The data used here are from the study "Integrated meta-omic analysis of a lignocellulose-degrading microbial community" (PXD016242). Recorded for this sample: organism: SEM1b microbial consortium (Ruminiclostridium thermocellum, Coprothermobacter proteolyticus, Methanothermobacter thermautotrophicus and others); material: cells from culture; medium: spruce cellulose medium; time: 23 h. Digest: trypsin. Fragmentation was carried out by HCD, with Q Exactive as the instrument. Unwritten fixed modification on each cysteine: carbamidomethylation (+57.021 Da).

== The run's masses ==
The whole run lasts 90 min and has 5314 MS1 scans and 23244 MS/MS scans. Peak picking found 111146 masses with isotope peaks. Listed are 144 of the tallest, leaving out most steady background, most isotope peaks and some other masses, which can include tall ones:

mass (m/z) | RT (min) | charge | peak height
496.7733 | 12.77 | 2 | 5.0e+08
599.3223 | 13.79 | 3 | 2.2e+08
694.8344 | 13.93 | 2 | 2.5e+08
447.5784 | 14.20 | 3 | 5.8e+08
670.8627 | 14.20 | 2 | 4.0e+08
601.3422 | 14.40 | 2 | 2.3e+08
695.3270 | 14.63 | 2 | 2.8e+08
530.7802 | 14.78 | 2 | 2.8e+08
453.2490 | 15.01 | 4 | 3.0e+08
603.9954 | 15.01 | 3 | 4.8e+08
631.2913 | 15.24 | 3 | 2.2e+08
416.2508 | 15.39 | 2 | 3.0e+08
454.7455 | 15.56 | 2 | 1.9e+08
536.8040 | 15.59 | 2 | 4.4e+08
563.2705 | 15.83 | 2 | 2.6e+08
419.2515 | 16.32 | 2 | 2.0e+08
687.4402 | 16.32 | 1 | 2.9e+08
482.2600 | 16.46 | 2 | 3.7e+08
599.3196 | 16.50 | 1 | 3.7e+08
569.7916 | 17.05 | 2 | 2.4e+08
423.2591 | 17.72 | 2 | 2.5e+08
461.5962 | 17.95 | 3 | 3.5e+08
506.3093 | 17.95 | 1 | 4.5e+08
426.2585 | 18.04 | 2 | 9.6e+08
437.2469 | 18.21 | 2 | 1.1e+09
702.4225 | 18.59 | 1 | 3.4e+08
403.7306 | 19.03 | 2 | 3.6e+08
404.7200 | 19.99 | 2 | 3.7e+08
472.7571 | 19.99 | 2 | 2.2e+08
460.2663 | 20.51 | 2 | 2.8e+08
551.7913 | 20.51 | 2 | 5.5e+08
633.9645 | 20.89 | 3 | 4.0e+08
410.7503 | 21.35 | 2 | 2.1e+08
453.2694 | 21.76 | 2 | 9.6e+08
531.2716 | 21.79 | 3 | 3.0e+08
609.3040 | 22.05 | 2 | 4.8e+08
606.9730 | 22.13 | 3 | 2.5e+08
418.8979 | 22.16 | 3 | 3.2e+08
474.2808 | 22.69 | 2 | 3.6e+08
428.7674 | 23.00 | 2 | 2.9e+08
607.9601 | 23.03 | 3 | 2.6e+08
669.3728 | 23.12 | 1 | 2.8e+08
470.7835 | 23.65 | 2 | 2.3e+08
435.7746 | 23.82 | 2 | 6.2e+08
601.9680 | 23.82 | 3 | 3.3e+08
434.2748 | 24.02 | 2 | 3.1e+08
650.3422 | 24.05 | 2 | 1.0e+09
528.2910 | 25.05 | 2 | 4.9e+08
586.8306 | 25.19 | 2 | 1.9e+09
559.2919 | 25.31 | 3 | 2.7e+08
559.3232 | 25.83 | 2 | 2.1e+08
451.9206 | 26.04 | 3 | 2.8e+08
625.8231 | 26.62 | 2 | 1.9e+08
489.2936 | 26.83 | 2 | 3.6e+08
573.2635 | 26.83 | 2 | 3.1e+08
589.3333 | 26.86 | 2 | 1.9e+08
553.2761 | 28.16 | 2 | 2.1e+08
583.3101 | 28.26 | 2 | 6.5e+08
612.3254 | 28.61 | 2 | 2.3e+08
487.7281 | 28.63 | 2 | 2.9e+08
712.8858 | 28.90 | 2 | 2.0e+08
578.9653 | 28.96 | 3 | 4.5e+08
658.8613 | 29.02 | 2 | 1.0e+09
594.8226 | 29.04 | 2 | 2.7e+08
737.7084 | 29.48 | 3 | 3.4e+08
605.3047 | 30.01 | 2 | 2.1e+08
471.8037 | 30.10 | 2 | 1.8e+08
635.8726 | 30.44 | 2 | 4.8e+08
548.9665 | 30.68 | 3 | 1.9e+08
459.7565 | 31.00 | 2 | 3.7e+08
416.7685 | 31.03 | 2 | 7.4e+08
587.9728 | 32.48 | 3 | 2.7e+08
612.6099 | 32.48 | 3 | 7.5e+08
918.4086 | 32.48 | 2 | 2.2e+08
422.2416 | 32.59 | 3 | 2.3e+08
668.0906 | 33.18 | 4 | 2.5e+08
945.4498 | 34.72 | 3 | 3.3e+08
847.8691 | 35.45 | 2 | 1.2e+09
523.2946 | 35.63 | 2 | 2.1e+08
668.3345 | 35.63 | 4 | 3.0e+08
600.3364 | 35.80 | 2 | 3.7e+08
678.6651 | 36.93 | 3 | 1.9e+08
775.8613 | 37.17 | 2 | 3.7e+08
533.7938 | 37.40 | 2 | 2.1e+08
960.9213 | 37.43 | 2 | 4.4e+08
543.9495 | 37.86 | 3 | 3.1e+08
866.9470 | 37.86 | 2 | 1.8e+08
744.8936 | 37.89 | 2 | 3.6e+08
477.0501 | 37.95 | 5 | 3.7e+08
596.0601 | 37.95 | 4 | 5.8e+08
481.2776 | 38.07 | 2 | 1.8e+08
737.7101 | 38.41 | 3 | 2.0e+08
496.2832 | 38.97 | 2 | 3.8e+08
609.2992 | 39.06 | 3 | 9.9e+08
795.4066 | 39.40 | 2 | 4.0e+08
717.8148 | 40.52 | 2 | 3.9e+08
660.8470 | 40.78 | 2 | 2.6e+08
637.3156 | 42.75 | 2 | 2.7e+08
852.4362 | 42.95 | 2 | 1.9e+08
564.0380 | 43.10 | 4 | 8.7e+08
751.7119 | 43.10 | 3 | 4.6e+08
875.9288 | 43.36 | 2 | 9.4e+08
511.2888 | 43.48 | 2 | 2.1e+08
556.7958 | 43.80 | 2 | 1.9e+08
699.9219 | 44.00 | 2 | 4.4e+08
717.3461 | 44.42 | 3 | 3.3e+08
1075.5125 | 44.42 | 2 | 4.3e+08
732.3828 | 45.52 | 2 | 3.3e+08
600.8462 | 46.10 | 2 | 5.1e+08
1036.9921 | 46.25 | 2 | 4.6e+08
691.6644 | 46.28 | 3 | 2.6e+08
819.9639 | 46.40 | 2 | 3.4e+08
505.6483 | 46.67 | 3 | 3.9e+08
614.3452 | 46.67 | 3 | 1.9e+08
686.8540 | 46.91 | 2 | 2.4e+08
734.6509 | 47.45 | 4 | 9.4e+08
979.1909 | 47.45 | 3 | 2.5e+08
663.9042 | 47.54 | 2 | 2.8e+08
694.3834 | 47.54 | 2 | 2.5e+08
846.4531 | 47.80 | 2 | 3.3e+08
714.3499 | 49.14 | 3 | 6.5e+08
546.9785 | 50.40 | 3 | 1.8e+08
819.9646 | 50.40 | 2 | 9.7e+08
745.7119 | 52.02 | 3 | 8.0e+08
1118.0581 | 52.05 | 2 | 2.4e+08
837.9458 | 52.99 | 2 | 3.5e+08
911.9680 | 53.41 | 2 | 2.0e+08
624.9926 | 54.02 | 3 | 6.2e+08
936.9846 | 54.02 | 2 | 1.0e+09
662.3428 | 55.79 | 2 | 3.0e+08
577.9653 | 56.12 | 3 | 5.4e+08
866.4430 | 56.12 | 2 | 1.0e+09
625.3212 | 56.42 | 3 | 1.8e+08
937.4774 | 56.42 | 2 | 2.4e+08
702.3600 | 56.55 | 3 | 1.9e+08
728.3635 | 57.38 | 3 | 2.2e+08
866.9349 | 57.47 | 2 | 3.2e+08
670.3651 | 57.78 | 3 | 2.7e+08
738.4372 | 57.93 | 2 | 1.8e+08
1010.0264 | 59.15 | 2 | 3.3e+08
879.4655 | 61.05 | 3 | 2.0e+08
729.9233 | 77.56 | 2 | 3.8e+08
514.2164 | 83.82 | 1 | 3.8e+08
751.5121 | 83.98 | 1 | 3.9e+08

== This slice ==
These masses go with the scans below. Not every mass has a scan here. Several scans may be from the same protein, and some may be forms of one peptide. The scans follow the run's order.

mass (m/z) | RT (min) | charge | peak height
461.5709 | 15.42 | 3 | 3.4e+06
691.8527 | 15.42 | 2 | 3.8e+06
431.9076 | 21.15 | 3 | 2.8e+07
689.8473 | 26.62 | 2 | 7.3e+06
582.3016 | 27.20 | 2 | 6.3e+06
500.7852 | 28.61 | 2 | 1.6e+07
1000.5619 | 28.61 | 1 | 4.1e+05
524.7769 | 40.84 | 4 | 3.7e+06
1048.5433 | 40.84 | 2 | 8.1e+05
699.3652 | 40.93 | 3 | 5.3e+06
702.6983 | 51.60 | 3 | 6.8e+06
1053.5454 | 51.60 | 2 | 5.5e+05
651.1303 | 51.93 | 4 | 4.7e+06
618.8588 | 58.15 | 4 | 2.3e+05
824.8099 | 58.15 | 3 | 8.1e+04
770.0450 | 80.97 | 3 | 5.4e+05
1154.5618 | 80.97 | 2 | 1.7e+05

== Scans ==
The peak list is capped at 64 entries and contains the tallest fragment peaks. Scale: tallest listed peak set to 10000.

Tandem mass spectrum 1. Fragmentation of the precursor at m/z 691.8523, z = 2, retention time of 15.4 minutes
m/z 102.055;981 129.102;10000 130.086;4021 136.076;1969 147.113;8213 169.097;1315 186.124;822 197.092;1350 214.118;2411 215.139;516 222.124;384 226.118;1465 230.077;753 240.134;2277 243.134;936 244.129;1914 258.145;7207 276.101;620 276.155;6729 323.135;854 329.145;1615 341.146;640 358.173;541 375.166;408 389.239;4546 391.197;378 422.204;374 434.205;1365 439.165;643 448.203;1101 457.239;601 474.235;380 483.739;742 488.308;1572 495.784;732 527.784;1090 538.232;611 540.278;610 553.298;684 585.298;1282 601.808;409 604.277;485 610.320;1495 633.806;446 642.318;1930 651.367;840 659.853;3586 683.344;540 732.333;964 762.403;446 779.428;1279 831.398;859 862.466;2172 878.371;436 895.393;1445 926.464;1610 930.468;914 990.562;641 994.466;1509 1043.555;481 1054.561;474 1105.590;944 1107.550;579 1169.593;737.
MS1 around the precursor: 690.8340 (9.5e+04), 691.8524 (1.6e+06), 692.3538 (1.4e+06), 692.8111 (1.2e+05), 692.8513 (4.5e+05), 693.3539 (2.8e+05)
Candidate: VNDKM[Oxidation]QYVIEK - near certain
Annotation:
m/z 102.055;981 [Imm-E] 129.102;10000 [y(1)-H2O] 130.086;4021 [y(1)-NH3] 136.076;1969 [Imm-Y] 147.113;8213 [y(1)] 169.097;1315 [?] 186.124;822 [a(2)] 197.092;1350 [b(2)-NH3] 214.118;2411 [b(2)] 215.139;516 [internal IE-CO] 222.124;384 [?] 226.118;1465 [?] 230.077;753 [internal ND] 240.134;2277 [?] 243.134;936 [internal IE] 244.129;1914 [internal DK] 258.145;7207 [y(2)-H2O] 276.101;620 [internal M[Oxidation]Q] 276.155;6729 [y(2)] 323.135;854 [?] 329.145;1615 [b(3)] 341.146;640 [?] 358.173;541 [internal NDK] 375.166;408 [?] 389.239;4546 [y(3)] 391.197;378 [internal QYV] 422.204;374 [?] 434.205;1365 [?] 439.165;643 [internal M[Oxidation]QY] 448.203;1101 [b(7)++] 457.239;601 [b(4)] 474.235;380 [?] 483.739;742 [?] 488.308;1572 [y(4)] 495.784;732 [y(8)-CH4SO++] 527.784;1090 [y(8)++] 538.232;611 [internal M[Oxidation]QYV] 540.278;610 [b(5)-CH4SO] 553.298;684 [y(9)-CH4SO++] 585.298;1282 [y(9)++] 601.808;409 [?] 604.277;485 [b(5)] 610.320;1495 [y(10)-CH4SO++] 633.806;446 [y(10)-NH3++] 642.318;1930 [y(10)++] 651.367;840 [y(5)] 659.853;3586 [prec-CH4SO++] 683.344;540 [prec-NH3++] 732.333;964 [b(6)] 762.403;446 [y(6)-NH3] 779.428;1279 [y(6)] 831.398;859 [b(7)-CH4SO] 862.466;2172 [y(7)-CH4SO] 878.371;436 [b(7)-NH3] 895.393;1445 [b(7)] 926.464;1610 [y(7)] 930.468;914 [b(8)-CH4SO] 990.562;641 [y(8)-CH4SO] 994.466;1509 [b(8)] 1043.555;481 [b(9)-CH4SO] 1054.561;474 [y(8)] 1105.590;944 [y(9)-CH4SO] 1107.550;579 [b(9)] 1169.593;737 [y(9)].

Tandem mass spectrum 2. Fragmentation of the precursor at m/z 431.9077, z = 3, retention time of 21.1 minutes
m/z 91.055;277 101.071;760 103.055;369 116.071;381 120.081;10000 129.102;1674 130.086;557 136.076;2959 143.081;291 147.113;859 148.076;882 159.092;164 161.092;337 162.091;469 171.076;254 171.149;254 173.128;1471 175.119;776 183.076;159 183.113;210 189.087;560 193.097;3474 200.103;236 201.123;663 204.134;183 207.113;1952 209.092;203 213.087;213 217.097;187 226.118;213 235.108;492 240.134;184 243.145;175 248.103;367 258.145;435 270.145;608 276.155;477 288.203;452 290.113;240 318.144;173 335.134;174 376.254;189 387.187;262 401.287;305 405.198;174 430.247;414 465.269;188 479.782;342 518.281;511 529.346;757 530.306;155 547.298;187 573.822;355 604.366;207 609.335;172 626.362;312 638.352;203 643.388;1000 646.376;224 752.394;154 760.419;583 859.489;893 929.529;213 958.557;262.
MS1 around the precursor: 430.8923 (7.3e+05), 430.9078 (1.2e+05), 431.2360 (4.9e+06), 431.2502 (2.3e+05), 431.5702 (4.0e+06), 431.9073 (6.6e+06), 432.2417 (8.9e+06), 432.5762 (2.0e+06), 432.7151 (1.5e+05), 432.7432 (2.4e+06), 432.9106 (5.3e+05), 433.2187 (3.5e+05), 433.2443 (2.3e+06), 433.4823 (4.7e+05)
Candidate: YAQPDIDLTKK with an M+2 precursor - toss-up
Annotation:
m/z 91.055;277 [?] 101.071;760 [Imm-Q] 103.055;369 [?] 116.071;381 [?] 120.081;10000 [?] 129.102;1674 [y(1)-H2O] 130.086;557 [y(1)-NH3] 136.076;2959 [Imm-Y] 143.081;291 [?] 147.113;859 [y(1)] 148.076;882 [?] 159.092;164 [?] 161.092;337 [?] 162.091;469 [?] 171.076;254 [?] 171.149;254 [?] 173.128;1471 [?] 175.119;776 [?] 183.076;159 [?] 183.113;210 [?] 189.087;560 [?] 193.097;3474 [?] 200.103;236 [?] 201.123;663 [?] 204.134;183 [?] 207.113;1952 [a(2)] 209.092;203 [?] 213.087;213 [?] 217.097;187 [b(2)-H2O] 226.118;213 [?] 235.108;492 [b(2)] 240.134;184 [?] 243.145;175 [?] 248.103;367 [?] 258.145;435 [?] 270.145;608 [?] 276.155;477 [?] 288.203;452 [?] 290.113;240 [?] 318.144;173 [?] 335.134;174 [?] 376.254;189 [y(3)] 387.187;262 [?] 401.287;305 [?] 405.198;174 [?] 430.247;414 [?] 465.269;188 [y(8)++] 479.782;342 [?] 518.281;511 [?] 529.346;757 [?] 530.306;155 [?] 547.298;187 [?] 573.822;355 [?] 604.366;207 [y(5)] 609.335;172 [?] 626.362;312 [?] 638.352;203 [?] 643.388;1000 [?] 646.376;224 [?] 752.394;154 [?] 760.419;583 [?] 859.489;893 [?] 929.529;213 [y(8)] 958.557;262 [?].

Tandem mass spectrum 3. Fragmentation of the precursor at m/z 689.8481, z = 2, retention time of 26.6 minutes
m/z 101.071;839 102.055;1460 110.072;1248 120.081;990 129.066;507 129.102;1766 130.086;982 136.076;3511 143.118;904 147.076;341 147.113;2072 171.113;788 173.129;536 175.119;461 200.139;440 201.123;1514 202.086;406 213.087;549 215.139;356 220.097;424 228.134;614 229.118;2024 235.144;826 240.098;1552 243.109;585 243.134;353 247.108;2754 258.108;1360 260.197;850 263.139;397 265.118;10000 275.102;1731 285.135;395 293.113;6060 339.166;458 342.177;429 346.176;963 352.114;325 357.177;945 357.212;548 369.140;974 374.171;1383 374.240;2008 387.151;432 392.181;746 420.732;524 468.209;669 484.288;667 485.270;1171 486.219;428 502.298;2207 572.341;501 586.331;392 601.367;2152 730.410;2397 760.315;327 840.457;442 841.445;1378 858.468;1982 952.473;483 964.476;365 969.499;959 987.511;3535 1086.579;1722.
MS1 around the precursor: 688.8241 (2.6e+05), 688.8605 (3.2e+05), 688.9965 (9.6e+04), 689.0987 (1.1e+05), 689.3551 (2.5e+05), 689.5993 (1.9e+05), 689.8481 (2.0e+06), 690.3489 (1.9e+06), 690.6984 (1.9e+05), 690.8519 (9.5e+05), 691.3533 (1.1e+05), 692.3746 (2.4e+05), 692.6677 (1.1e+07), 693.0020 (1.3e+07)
Candidate: EYVEQEVQNLK - near certain
Annotation:
m/z 101.071;839 [Imm-Q] 102.055;1460 [a(1)] 110.072;1248 [?] 120.081;990 [?] 129.066;507 [?] 129.102;1766 [y(1)-H2O] 130.086;982 [y(1)-NH3] 136.076;3511 [Imm-Y] 143.118;904 [?] 147.076;341 [?] 147.113;2072 [y(1)] 171.113;788 [?] 173.129;536 [?] 175.119;461 [?] 200.139;440 [internal VQ-CO] 201.123;1514 [internal VE-CO] 202.086;406 [?] 213.087;549 [?] 215.139;356 [?] 220.097;424 [?] 228.134;614 [internal VQ] 229.118;2024 [internal VE] 235.144;826 [internal YV-CO] 240.098;1552 [internal EQ-H2O] 243.109;585 [internal QN] 243.134;353 [?] 247.108;2754 [?] 258.108;1360 [internal EQ] 260.197;850 [y(2)] 263.139;397 [internal YV] 265.118;10000 [a(2)] 275.102;1731 [b(2)-H2O] 285.135;395 [?] 293.113;6060 [b(2)] 339.166;458 [internal VEQ-H2O] 342.177;429 [internal VQN] 346.176;963 [?] 352.114;325 [?] 357.177;945 [internal VEQ] 357.212;548 [y(3)-NH3] 369.140;974 [internal EQE-H2O] 374.171;1383 [b(3)-H2O] 374.240;2008 [y(3)] 387.151;432 [internal EQE] 392.181;746 [b(3)] 420.732;524 [y(7)-H2O++] 468.209;669 [?] 484.288;667 [y(4)-H2O] 485.270;1171 [y(4)-NH3] 486.219;428 [internal VEQE] 502.298;2207 [y(4)] 572.341;501 [?] 586.331;392 [?] 601.367;2152 [y(5)] 730.410;2397 [y(6)] 760.315;327 [b(6)-H2O] 840.457;442 [y(7)-H2O] 841.445;1378 [y(7)-NH3] 858.468;1982 [y(7)] 952.473;483 [?] 964.476;365 [?] 969.499;959 [y(8)-H2O] 987.511;3535 [y(8)] 1086.579;1722 [y(9)].

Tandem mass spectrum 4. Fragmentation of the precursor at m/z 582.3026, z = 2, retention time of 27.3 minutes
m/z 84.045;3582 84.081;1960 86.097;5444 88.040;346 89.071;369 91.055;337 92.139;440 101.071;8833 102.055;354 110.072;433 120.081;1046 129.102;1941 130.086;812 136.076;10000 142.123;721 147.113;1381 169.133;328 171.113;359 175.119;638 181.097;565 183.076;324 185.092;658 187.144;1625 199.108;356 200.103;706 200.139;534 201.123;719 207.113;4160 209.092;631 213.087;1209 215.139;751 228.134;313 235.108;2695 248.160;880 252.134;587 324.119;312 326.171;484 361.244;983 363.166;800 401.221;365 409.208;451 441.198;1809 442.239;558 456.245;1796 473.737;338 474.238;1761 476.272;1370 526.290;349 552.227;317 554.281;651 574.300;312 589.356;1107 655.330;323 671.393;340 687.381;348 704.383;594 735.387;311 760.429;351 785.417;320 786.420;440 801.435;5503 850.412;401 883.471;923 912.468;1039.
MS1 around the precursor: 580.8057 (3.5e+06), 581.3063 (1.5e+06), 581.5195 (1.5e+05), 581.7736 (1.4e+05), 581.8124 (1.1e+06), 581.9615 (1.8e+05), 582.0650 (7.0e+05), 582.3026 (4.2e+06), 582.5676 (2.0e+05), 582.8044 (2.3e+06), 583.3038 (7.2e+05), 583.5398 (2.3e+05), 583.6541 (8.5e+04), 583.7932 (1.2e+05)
Candidate: YAQPDIDLTK - near certain
Annotation:
m/z 84.045;3582 [Imm-Q-NH3] 84.081;1960 [Imm-K-NH3] 86.097;5444 [Imm-L/I] 88.040;346 [Imm-D] 89.071;369 [?] 91.055;337 [?] 92.139;440 [?] 101.071;8833 [Imm-Q] 102.055;354 [?] 110.072;433 [?] 120.081;1046 [?] 129.102;1941 [y(1)-H2O] 130.086;812 [y(1)-NH3] 136.076;10000 [Imm-Y] 142.123;721 [?] 147.113;1381 [y(1)] 169.133;328 [?] 171.113;359 [?] 175.119;638 [?] 181.097;565 [?] 183.076;324 [?] 185.092;658 [internal PD-CO] 187.144;1625 [internal LT-CO] 199.108;356 [?] 200.103;706 [internal AQ] 200.139;534 [?] 201.123;719 [?] 207.113;4160 [a(2)] 209.092;631 [?] 213.087;1209 [internal PD] 215.139;751 [internal LT] 228.134;313 [?] 235.108;2695 [b(2)] 248.160;880 [y(2)] 252.134;587 [?] 324.119;312 [?] 326.171;484 [internal PDI] 361.244;983 [y(3)] 363.166;800 [b(3)] 401.221;365 [y(7)++] 409.208;451 [?] 441.198;1809 [internal PDID] 442.239;558 [?] 456.245;1796 [y(8)-H2O++] 473.737;338 [?] 474.238;1761 [?] 476.272;1370 [y(4)] 526.290;349 [?] 552.227;317 [?] 554.281;651 [internal PDIDL] 574.300;312 [?] 589.356;1107 [y(5)] 655.330;323 [internal PDIDLT] 671.393;340 [?] 687.381;348 [?] 704.383;594 [y(6)] 735.387;311 [?] 760.429;351 [?] 785.417;320 [?] 786.420;440 [?] 801.435;5503 [y(7)] 850.412;401 [?] 883.471;923 [?] 912.468;1039 [y(8)-NH3].

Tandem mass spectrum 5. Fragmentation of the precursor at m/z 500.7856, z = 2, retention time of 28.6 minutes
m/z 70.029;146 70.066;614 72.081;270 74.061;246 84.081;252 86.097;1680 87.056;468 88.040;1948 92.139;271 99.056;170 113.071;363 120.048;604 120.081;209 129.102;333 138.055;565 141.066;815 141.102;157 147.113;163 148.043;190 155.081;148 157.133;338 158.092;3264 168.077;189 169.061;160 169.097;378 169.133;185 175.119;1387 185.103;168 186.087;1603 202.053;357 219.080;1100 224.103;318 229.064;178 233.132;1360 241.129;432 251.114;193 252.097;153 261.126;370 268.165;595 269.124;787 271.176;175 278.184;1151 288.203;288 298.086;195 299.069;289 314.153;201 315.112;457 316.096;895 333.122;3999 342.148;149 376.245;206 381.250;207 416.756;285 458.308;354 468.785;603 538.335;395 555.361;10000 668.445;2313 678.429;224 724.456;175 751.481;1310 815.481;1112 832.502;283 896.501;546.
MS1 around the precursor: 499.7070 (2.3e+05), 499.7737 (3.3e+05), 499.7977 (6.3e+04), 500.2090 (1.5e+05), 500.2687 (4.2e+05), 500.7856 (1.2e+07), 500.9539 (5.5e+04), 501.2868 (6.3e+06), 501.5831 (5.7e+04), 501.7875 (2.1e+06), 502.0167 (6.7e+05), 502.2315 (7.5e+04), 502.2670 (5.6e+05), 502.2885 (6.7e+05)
Candidate: NAM[Oxidation]IPAVLR - near certain
Annotation:
m/z 70.029;146 [?] 70.066;614 [Imm-P] 72.081;270 [Imm-V] 74.061;246 [?] 84.081;252 [?] 86.097;1680 [Imm-L/I] 87.056;468 [a(1)] 88.040;1948 [?] 92.139;271 [?] 99.056;170 [?] 113.071;363 [?] 120.048;604 [?] 120.081;209 [?] 129.102;333 [?] 138.055;565 [?] 141.066;815 [?] 141.102;157 [internal PA-CO] 147.113;163 [?] 148.043;190 [?] 155.081;148 [?] 157.133;338 [?] 158.092;3264 [a(2)] 168.077;189 [b(2)-H2O] 169.061;160 [b(2)-NH3] 169.097;378 [internal PA] 169.133;185 [?] 175.119;1387 [y(1)] 185.103;168 [?] 186.087;1603 [b(2)] 202.053;357 [?] 219.080;1100 [internal AM[Oxidation]] 224.103;318 [?] 229.064;178 [?] 233.132;1360 [internal M[Oxidation]I-CO] 241.129;432 [?] 251.114;193 [?] 252.097;153 [?] 261.126;370 [internal M[Oxidation]I] 268.165;595 [internal PAV] 269.124;787 [b(3)-CH4SO] 271.176;175 [y(2)-NH3] 278.184;1151 [y(5)++] 288.203;288 [y(2)] 298.086;195 [?] 299.069;289 [?] 314.153;201 [?] 315.112;457 [b(3)-H2O] 316.096;895 [b(3)-NH3] 333.122;3999 [b(3)] 342.148;149 [?] 376.245;206 [?] 381.250;207 [internal IPAV] 416.756;285 [?] 458.308;354 [y(4)] 468.785;603 [prec-CH4SO++] 538.335;395 [y(5)-NH3] 555.361;10000 [y(5)] 668.445;2313 [y(6)] 678.429;224 [?] 724.456;175 [?] 751.481;1310 [y(7)-CH4SO] 815.481;1112 [y(7)] 832.502;283 [?] 896.501;546 [?].

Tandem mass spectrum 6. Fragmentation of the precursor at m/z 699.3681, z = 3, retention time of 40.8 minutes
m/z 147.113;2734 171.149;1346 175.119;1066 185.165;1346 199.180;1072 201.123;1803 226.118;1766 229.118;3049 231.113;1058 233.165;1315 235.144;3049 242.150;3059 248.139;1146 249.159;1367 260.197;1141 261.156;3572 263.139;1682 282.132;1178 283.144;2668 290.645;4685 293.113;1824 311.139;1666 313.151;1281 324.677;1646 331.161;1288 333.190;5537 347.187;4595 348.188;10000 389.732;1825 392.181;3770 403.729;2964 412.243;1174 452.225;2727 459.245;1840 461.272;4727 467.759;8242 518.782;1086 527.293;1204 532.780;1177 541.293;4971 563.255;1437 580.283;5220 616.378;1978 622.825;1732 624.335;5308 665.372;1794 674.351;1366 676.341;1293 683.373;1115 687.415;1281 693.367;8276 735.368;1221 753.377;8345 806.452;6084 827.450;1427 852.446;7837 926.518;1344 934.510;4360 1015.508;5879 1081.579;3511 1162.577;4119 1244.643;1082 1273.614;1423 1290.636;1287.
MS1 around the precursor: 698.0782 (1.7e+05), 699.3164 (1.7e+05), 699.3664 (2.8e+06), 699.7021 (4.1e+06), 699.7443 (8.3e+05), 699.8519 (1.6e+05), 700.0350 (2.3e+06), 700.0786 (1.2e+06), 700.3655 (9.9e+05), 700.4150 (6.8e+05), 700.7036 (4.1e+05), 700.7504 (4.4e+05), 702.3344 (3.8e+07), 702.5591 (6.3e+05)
Candidate: KGEHQIIQFYVEYISNK - near certain
Annotation:
m/z 147.113;2734 [y(1)] 171.149;1346 [?] 175.119;1066 [?] 185.165;1346 [?] 199.180;1072 [?] 201.123;1803 [internal IS] 226.118;1766 [?] 229.118;3049 [internal VE] 231.113;1058 [?] 233.165;1315 [?] 235.144;3049 [internal YV-CO] 242.150;3059 [internal QI] 248.139;1146 [?] 249.159;1367 [?] 260.197;1141 [?] 261.156;3572 [y(2)] 263.139;1682 [internal YV] 282.132;1178 [b(5)-NH3++] 283.144;2668 [internal FY-CO] 290.645;4685 [b(5)++] 293.113;1824 [internal EY] 311.139;1666 [internal FY] 313.151;1281 [?] 324.677;1646 [?] 331.161;1288 [y(3)-NH3] 333.190;5537 [?] 347.187;4595 [b(6)++] 348.188;10000 [y(3)] 389.732;1825 [?] 392.181;3770 [internal YVE] 403.729;2964 [b(7)++] 412.243;1174 [?] 452.225;2727 [b(4)] 459.245;1840 [b(8)-NH3++] 461.272;4727 [y(4)] 467.759;8242 [b(8)++] 518.782;1086 [?] 527.293;1204 [?] 532.780;1177 [b(9)-NH3++] 541.293;4971 [b(9)++] 563.255;1437 [b(5)-NH3] 580.283;5220 [b(5)] 616.378;1978 [?] 622.825;1732 [b(10)++] 624.335;5308 [y(5)] 665.372;1794 [a(6)] 674.351;1366 [?] 676.341;1293 [b(6)-NH3] 683.373;1115 [?] 687.415;1281 [?] 693.367;8276 [b(6)] 735.368;1221 [y(6)-H2O] 753.377;8345 [y(6)] 806.452;6084 [b(7)] 827.450;1427 [?] 852.446;7837 [y(7)] 926.518;1344 [?] 934.510;4360 [b(8)] 1015.508;5879 [y(8)] 1081.579;3511 [b(9)] 1162.577;4119 [y(9)] 1244.643;1082 [b(10)] 1273.614;1423 [y(10)-NH3] 1290.636;1287 [y(10)].

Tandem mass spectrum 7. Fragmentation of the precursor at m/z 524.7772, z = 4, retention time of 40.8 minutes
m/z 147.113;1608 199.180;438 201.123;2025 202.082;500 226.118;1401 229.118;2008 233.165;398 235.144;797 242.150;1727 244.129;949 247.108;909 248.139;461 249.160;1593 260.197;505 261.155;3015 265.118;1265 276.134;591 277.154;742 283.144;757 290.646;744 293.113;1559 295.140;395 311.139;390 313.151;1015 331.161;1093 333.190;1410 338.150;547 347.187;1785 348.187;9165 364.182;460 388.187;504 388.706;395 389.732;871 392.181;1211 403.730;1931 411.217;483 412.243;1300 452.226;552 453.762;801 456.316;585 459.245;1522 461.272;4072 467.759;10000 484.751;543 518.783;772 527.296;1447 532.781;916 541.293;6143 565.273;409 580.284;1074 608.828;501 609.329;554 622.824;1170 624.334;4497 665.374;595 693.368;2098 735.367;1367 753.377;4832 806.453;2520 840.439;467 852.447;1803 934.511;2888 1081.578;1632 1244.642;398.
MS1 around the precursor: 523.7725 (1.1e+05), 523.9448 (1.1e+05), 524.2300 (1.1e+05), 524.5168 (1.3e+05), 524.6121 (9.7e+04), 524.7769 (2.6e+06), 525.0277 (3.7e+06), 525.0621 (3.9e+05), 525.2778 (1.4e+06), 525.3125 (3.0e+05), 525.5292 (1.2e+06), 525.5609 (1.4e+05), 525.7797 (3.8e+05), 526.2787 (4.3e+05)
The same neutral mass as scan 6, at another charge and at about the same time. Recurring here: scan 6's b(10)++, y(1), y(2), y(3), y(4), y(5), y(6) and y(7).
Candidate: KGEHQIIQFYVEYISNK - near certain
Annotation:
m/z 147.113;1608 [y(1)] 199.180;438 [?] 201.123;2025 [internal IS] 202.082;500 [internal SN] 226.118;1401 [?] 229.118;2008 [internal VE] 233.165;398 [?] 235.144;797 [?] 242.150;1727 [internal QI] 244.129;949 [y(2)-NH3] 247.108;909 [?] 248.139;461 [internal QF-CO] 249.160;1593 [internal YI-CO] 260.197;505 [?] 261.155;3015 [y(2)] 265.118;1265 [internal EY-CO] 276.134;591 [internal QF] 277.154;742 [internal YI] 283.144;757 [internal FY-CO] 290.646;744 [b(5)++] 293.113;1559 [internal EY] 295.140;395 [?] 311.139;390 [internal FY] 313.151;1015 [?] 331.161;1093 [y(3)-NH3] 333.190;1410 [?] 338.150;547 [?] 347.187;1785 [b(6)++] 348.187;9165 [y(3)] 364.182;460 [?] 388.187;504 [?] 388.706;395 [?] 389.732;871 [?] 392.181;1211 [internal YVE] 403.730;1931 [b(7)++] 411.217;483 [?] 412.243;1300 [?] 452.226;552 [b(4)] 453.762;801 [?] 456.316;585 [?] 459.245;1522 [b(8)-NH3++] 461.272;4072 [y(4)] 467.759;10000 [b(8)++] 484.751;543 [?] 518.783;772 [?] 527.296;1447 [?] 532.781;916 [b(9)-NH3++] 541.293;6143 [b(9)++] 565.273;409 [?] 580.284;1074 [b(5)] 608.828;501 [?] 609.329;554 [?] 622.824;1170 [b(10)++] 624.334;4497 [y(5)] 665.374;595 [a(6)] 693.368;2098 [b(6)] 735.367;1367 [y(6)-H2O] 753.377;4832 [y(6)] 806.453;2520 [b(7)] 840.439;467 [?] 852.447;1803 [y(7)] 934.511;2888 [b(8)] 1081.578;1632 [b(9)] 1244.642;398 [b(10)].

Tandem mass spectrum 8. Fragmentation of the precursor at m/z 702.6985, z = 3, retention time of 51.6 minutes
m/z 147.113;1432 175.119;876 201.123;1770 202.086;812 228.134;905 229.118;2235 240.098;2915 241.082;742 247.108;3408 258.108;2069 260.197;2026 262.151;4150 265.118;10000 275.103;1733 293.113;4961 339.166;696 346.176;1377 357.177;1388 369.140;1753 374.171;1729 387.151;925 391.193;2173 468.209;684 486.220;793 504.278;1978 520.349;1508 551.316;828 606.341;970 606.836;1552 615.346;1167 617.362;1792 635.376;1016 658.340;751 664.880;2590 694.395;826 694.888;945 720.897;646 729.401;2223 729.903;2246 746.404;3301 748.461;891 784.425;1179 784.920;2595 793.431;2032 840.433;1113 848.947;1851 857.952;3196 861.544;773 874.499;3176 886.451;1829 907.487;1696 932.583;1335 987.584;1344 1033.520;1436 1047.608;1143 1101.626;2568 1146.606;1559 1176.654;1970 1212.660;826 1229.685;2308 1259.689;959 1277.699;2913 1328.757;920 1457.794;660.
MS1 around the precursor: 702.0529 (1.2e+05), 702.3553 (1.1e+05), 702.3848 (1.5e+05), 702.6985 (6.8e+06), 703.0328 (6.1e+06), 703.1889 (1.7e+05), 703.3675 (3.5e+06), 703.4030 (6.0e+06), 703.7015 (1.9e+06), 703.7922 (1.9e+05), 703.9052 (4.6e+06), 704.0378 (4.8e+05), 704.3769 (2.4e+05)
Against scan 3, this peptide measures about 727.39 Da heavier. Shared peaks include scan 3's b(2). Shifted by that mass: scan 3's y(1) to 874.499 (y(7) here), y(2) to 987.584 (y(8) here), y(3) to 1101.626 (y(9) here), y(4) to 1229.685 (y(10) here), y(5) to 1328.757 (y(11) here).
Candidate: EYVEQEVQNLKELIESR - near certain
Annotation:
m/z 147.113;1432 [?] 175.119;876 [y(1)] 201.123;1770 [internal VE-CO] 202.086;812 [?] 228.134;905 [internal VQ] 229.118;2235 [internal VE] 240.098;2915 [internal EQ-H2O] 241.082;742 [?] 247.108;3408 [?] 258.108;2069 [internal EQ] 260.197;2026 [?] 262.151;4150 [y(2)] 265.118;10000 [a(2)] 275.103;1733 [b(2)-H2O] 293.113;4961 [b(2)] 339.166;696 [internal VEQ-H2O] 346.176;1377 [?] 357.177;1388 [internal VEQ] 369.140;1753 [internal EQE-H2O] 374.171;1729 [b(3)-H2O] 387.151;925 [internal EQE] 391.193;2173 [y(3)] 468.209;684 [?] 486.220;793 [internal VEQE] 504.278;1978 [y(4)] 520.349;1508 [?] 551.316;828 [y(9)++] 606.341;970 [y(10)-H2O++] 606.836;1552 [y(10)-NH3++] 615.346;1167 [y(10)++] 617.362;1792 [y(5)] 635.376;1016 [?] 658.340;751 [?] 664.880;2590 [y(11)++] 694.395;826 [?] 694.888;945 [?] 720.897;646 [?] 729.401;2223 [y(12)++] 729.903;2246 [y(12)++ iso1] 746.404;3301 [y(6)] 748.461;891 [?] 784.425;1179 [y(13)-H2O++] 784.920;2595 [y(13)-NH3++] 793.431;2032 [y(13)++] 840.433;1113 [?] 848.947;1851 [y(14)-H2O++] 857.952;3196 [y(14)++] 861.544;773 [?] 874.499;3176 [y(7)] 886.451;1829 [?] 907.487;1696 [y(15)++] 932.583;1335 [?] 987.584;1344 [y(8)] 1033.520;1436 [?] 1047.608;1143 [?] 1101.626;2568 [y(9)] 1146.606;1559 [?] 1176.654;1970 [?] 1212.660;826 [y(10)-NH3] 1229.685;2308 [y(10)] 1259.689;959 [?] 1277.699;2913 [?] 1328.757;920 [y(11)] 1457.794;660 [y(12)].
Probable second peptide in the scan: KTEDALIDFLLK [z=2] - y(1) 147.113, y(2) 260.197, y(4) 520.349, y(5) 635.376, b(6) 658.340, y(6) 748.461, y(7) 861.544, b(8) 886.451, y(8) 932.583, b(9) 1033.520, y(9) 1047.608, b(10) 1146.606, y(10) 1176.654, b(11) 1259.689, y(11) 1277.699

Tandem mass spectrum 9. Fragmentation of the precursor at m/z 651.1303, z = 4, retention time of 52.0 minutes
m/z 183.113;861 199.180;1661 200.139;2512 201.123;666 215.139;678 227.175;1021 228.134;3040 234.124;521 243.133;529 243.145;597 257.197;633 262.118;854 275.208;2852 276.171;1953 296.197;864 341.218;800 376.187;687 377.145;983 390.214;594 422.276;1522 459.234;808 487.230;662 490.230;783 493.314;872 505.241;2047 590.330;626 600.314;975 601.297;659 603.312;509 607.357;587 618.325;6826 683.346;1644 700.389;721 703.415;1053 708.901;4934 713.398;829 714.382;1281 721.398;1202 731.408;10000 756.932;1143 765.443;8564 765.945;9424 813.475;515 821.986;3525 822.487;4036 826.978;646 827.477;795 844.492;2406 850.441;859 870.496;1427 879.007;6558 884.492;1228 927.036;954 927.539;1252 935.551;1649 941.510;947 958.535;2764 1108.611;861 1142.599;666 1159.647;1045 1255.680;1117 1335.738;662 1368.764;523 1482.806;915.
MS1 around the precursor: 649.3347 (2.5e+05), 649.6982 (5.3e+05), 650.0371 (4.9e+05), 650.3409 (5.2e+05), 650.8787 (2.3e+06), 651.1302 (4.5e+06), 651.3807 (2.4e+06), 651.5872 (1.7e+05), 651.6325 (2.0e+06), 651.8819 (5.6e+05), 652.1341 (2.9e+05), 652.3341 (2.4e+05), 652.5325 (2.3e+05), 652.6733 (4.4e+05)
Candidate: KNFDLLLNIITRPVLENNAFKK with an M+1 precursor - near certain
Annotation:
m/z 183.113;861 [?] 199.180;1661 [internal LL-CO] 200.139;2512 [internal LN-CO] 201.123;666 [?] 215.139;678 [internal IT] 227.175;1021 [internal LL] 228.134;3040 [internal LN] 234.124;521 [internal NF-CO] 243.133;529 [internal LE] 243.145;597 [b(2)] 257.197;633 [y(2)-H2O] 262.118;854 [internal NF] 275.208;2852 [y(2)] 276.171;1953 [internal FK] 296.197;864 [?] 341.218;800 [internal LLN] 376.187;687 [internal FDL] 377.145;983 [internal NFD] 390.214;594 [b(3)] 422.276;1522 [y(3)] 459.234;808 [?] 487.230;662 [b(4)-H2O] 490.230;783 [internal NFDL] 493.314;872 [y(4)] 505.241;2047 [b(4)] 590.330;626 [y(5)-NH3] 600.314;975 [b(5)-H2O] 601.297;659 [b(5)-NH3] 603.312;509 [?] 607.357;587 [y(5)] 618.325;6826 [b(5)] 683.346;1644 [?] 700.389;721 [y(12)-NH3++] 703.415;1053 [a(6)] 708.901;4934 [y(12)++] 713.398;829 [b(6)-H2O] 714.382;1281 [b(6)-NH3] 721.398;1202 [y(6)] 731.408;10000 [b(6)] 756.932;1143 [y(13)-NH3++] 765.443;8564 [y(13)++] 765.945;9424 [y(13)++ iso1] 813.475;515 [y(14)-NH3++] 821.986;3525 [y(14)++] 822.487;4036 [y(14)++ iso1] 826.978;646 [?] 827.477;795 [?] 844.492;2406 [b(7)] 850.441;859 [y(7)] 870.496;1427 [y(15)-NH3++] 879.007;6558 [y(15)++] 884.492;1228 [?] 927.036;954 [y(16)-NH3++] 927.539;1252 [y(16)-NH3++ iso1] 935.551;1649 [y(16)++] 941.510;947 [b(8)-NH3] 958.535;2764 [b(8)] 1108.611;861 [?] 1142.599;666 [?] 1159.647;1045 [y(10)] 1255.680;1117 [?] 1335.738;662 [?] 1368.764;523 [?] 1482.806;915 [?].

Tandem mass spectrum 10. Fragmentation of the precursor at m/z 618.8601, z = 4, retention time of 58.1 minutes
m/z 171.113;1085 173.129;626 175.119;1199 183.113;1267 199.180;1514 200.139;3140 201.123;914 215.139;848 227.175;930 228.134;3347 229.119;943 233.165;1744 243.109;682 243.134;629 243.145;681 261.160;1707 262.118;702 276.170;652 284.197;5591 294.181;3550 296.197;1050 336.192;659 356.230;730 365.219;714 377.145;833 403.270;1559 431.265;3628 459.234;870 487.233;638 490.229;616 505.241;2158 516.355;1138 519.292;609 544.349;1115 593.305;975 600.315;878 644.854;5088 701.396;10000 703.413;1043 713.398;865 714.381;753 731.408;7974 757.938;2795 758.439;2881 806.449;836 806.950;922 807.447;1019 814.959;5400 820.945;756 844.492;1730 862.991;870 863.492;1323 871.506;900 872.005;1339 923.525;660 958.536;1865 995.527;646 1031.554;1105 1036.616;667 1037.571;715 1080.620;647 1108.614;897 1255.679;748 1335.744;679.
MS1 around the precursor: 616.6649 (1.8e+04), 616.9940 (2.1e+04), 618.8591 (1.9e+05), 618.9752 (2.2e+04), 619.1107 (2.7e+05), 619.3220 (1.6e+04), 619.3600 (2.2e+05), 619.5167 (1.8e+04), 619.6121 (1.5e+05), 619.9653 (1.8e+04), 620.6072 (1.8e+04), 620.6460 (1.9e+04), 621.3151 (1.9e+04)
Candidate: KNFDLLLNIITRPVLENNAFK - very likely
Annotation:
m/z 171.113;1085 [?] 173.129;626 [?] 175.119;1199 [?] 183.113;1267 [y(3)++] 199.180;1514 [internal LL-CO] 200.139;3140 [internal LN-CO] 201.123;914 [internal DL-CO] 215.139;848 [internal IT] 227.175;930 [internal LL] 228.134;3347 [internal LN] 229.119;943 [internal DL] 233.165;1744 [?] 243.109;682 [?] 243.134;629 [internal LE] 243.145;681 [b(2)] 261.160;1707 [?] 262.118;702 [internal NF] 276.170;652 [y(2)-H2O] 284.197;5591 [?] 294.181;3550 [y(2)] 296.197;1050 [?] 336.192;659 [?] 356.230;730 [?] 365.219;714 [y(3)] 377.145;833 [internal NFD] 403.270;1559 [?] 431.265;3628 [?] 459.234;870 [?] 487.233;638 [b(4)-H2O] 490.229;616 [internal NFDL] 505.241;2158 [b(4)] 516.355;1138 [?] 519.292;609 [?] 544.349;1115 [?] 593.305;975 [y(5)] 600.315;878 [b(5)-H2O] 644.854;5088 [y(11)++] 701.396;10000 [y(12)++] 703.413;1043 [a(6)] 713.398;865 [b(6)-H2O] 714.381;753 [b(6)-NH3] 731.408;7974 [b(6)] 757.938;2795 [y(13)++] 758.439;2881 [y(13)++ iso1] 806.449;836 [y(14)-NH3++] 806.950;922 [y(14)-NH3++ iso1] 807.447;1019 [y(14)-NH3++ iso2] 814.959;5400 [y(14)++] 820.945;756 [?] 844.492;1730 [b(7)] 862.991;870 [y(15)-NH3++] 863.492;1323 [y(15)-NH3++ iso1] 871.506;900 [y(15)++] 872.005;1339 [y(15)++ iso1] 923.525;660 [?] 958.536;1865 [b(8)] 995.527;646 [?] 1031.554;1105 [y(9)] 1036.616;667 [?] 1037.571;715 [?] 1080.620;647 [?] 1108.614;897 [?] 1255.679;748 [?] 1335.744;679 [?].

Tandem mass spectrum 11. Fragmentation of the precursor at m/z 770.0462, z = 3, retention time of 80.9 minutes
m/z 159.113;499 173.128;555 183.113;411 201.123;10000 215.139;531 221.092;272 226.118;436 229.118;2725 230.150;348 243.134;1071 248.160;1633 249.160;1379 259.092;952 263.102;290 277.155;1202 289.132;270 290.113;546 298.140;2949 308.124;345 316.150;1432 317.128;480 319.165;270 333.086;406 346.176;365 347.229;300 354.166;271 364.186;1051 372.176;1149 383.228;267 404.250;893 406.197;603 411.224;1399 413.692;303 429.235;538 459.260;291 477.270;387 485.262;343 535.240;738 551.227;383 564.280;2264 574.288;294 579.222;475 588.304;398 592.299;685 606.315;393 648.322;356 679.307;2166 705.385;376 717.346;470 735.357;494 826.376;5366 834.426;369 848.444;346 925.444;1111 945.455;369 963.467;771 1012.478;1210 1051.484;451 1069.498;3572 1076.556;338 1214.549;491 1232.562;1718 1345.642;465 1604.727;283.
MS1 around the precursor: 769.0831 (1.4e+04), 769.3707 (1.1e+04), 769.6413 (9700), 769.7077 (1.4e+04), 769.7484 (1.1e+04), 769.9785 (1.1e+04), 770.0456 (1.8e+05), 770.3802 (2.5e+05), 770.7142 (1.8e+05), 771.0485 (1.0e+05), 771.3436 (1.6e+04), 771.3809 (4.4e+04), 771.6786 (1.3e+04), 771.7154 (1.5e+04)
Candidate: DISLYLEELYGSVFDCGVTK - near certain
Annotation:
m/z 159.113;499 [?] 173.128;555 [?] 183.113;411 [?] 201.123;10000 [a(2)] 215.139;531 [internal LE-CO] 221.092;272 [internal YG] 226.118;436 [?] 229.118;2725 [b(2)] 230.150;348 [y(2)-H2O] 243.134;1071 [internal LE] 248.160;1633 [y(2)] 249.160;1379 [internal LY-CO] 259.092;952 [internal EE] 263.102;290 [internal FD] 277.155;1202 [internal LY] 289.132;270 [?] 290.113;546 [internal YGS-H2O] 298.140;2949 [b(3)-H2O] 308.124;345 [internal YGS] 316.150;1432 [b(3)] 317.128;480 [internal CGV] 319.165;270 [?] 333.086;406 [internal DCG] 346.176;365 [internal SLY-H2O] 347.229;300 [y(3)] 354.166;271 [internal LEE-H2O] 364.186;1051 [internal SLY] 372.176;1149 [internal LEE] 383.228;267 [?] 404.250;893 [y(4)] 406.197;603 [internal YLE] 411.224;1399 [b(4)-H2O] 413.692;303 [y(7)++] 429.235;538 [b(4)] 459.260;291 [?] 477.270;387 [internal ISLY] 485.262;343 [internal LEEL] 535.240;738 [internal YLEE] 551.227;383 [?] 564.280;2264 [y(5)] 574.288;294 [b(5)-H2O] 579.222;475 [?] 588.304;398 [?] 592.299;685 [b(5)] 606.315;393 [?] 648.322;356 [?] 679.307;2166 [y(6)] 705.385;376 [b(6)] 717.346;470 [?] 735.357;494 [?] 826.376;5366 [y(7)] 834.426;369 [b(7)] 848.444;346 [?] 925.444;1111 [y(8)] 945.455;369 [b(8)-H2O] 963.467;771 [b(8)] 1012.478;1210 [y(9)] 1051.484;451 [y(10)-H2O] 1069.498;3572 [y(10)] 1076.556;338 [b(9)] 1214.549;491 [y(11)-H2O] 1232.562;1718 [y(11)] 1345.642;465 [y(12)] 1604.727;283 [?].

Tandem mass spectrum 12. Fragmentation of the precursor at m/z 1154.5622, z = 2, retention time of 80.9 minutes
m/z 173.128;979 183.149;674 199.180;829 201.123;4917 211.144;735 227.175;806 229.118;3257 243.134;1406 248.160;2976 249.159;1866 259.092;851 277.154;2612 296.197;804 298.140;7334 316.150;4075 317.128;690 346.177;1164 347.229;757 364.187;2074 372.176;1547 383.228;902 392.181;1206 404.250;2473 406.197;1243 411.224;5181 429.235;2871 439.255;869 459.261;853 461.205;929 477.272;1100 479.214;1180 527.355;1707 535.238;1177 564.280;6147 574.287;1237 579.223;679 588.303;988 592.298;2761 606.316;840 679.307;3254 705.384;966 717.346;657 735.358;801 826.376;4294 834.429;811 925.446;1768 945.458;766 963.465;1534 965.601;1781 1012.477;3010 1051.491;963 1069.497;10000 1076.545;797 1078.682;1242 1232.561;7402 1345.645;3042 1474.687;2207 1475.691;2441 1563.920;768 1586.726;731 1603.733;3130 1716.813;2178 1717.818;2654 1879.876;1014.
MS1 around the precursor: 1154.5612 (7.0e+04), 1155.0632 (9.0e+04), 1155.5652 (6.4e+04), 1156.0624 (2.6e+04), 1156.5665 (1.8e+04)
Same neutral mass as scan 11, at another charge and at about the same time. Recurring here: that scan's y(5), y(6), y(7), y(8), y(9), y(10), y(11) and y(12).
Candidate: DISLYLEELYGSVFDCGVTK - near certain
Annotation:
m/z 173.128;979 [?] 183.149;674 [?] 199.180;829 [?] 201.123;4917 [a(2)] 211.144;735 [?] 227.175;806 [?] 229.118;3257 [b(2)] 243.134;1406 [internal LE] 248.160;2976 [y(2)] 249.159;1866 [internal LY-CO] 259.092;851 [internal EE] 277.154;2612 [internal LY] 296.197;804 [?] 298.140;7334 [b(3)-H2O] 316.150;4075 [b(3)] 317.128;690 [internal CGV] 346.177;1164 [internal SLY-H2O] 347.229;757 [y(3)] 364.187;2074 [internal SLY] 372.176;1547 [internal LEE] 383.228;902 [?] 392.181;1206 [?] 404.250;2473 [y(4)] 406.197;1243 [internal YLE] 411.224;5181 [b(4)-H2O] 429.235;2871 [b(4)] 439.255;869 [?] 459.261;853 [?] 461.205;929 [?] 477.272;1100 [internal ISLY] 479.214;1180 [?] 527.355;1707 [?] 535.238;1177 [internal YLEE] 564.280;6147 [y(5)] 574.287;1237 [b(5)-H2O] 579.223;679 [?] 588.303;988 [?] 592.298;2761 [b(5)] 606.316;840 [?] 679.307;3254 [y(6)] 705.384;966 [b(6)] 717.346;657 [?] 735.358;801 [?] 826.376;4294 [y(7)] 834.429;811 [b(7)] 925.446;1768 [y(8)] 945.458;766 [b(8)-H2O] 963.465;1534 [b(8)] 965.601;1781 [?] 1012.477;3010 [y(9)] 1051.491;963 [y(10)-H2O] 1069.497;10000 [y(10)] 1076.545;797 [b(9)] 1078.682;1242 [?] 1232.561;7402 [y(11)] 1345.645;3042 [y(12)] 1474.687;2207 [y(13)] 1475.691;2441 [y(13) iso1] 1563.920;768 [?] 1586.726;731 [?] 1603.733;3130 [y(14)] 1716.813;2178 [y(15)] 1717.818;2654 [y(15) iso1] 1879.876;1014 [y(16)].

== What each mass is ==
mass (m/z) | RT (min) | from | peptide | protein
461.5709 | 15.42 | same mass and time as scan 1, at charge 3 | VNDKM[Oxidation]QYVIEK | Peptidase M16 domain protein (A3DE39)
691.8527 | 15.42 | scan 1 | VNDKM[Oxidation]QYVIEK | Peptidase M16 domain protein (A3DE39)
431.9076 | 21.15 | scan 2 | YAQPDIDLTKK with an M+2 precursor (uncertain) | Peptidase M16 domain protein (A3DE39), if the peptide is right
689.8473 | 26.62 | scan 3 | EYVEQEVQNLK | Peptidase M16 domain protein (A3DE39)
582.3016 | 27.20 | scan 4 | YAQPDIDLTK | Peptidase M16 domain protein (A3DE39)
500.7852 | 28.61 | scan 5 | NAM[Oxidation]IPAVLR | Peptidase M16 domain protein (A3DE39)
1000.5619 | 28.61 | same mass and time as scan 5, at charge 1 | NAM[Oxidation]IPAVLR | Peptidase M16 domain protein (A3DE39)
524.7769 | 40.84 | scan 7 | KGEHQIIQFYVEYISNK | Peptidase M16 domain protein (A3DE39)
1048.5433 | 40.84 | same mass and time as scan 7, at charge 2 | KGEHQIIQFYVEYISNK | Peptidase M16 domain protein (A3DE39)
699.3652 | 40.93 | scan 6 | KGEHQIIQFYVEYISNK | Peptidase M16 domain protein (A3DE39)
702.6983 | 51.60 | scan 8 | EYVEQEVQNLKELIESR | Peptidase M16 domain protein (A3DE39)
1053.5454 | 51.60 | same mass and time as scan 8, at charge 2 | EYVEQEVQNLKELIESR | Peptidase M16 domain protein (A3DE39)
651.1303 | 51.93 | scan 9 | KNFDLLLNIITRPVLENNAFKK with an M+1 precursor | Peptidase M16 domain protein (A3DE39)
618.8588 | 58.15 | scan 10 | KNFDLLLNIITRPVLENNAFK | Peptidase M16 domain protein (A3DE39)
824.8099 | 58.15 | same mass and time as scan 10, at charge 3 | KNFDLLLNIITRPVLENNAFK | Peptidase M16 domain protein (A3DE39)
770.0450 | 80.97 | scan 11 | DISLYLEELYGSVFDCGVTK | Peptidase M16 domain protein (A3DE39)
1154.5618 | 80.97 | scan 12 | DISLYLEELYGSVFDCGVTK | Peptidase M16 domain protein (A3DE39)

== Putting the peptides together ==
- Scans 1, 3, 4, 5, 6, 7, 8, 9, 10, 11 and 12: 9 peptides of Peptidase M16 domain protein (Cthe_0986, A3DE39, Acetivibrio thermocellus). These scans cover residues 50-58 and 69-165 of its 430 residues. Scan 2 may belong here too.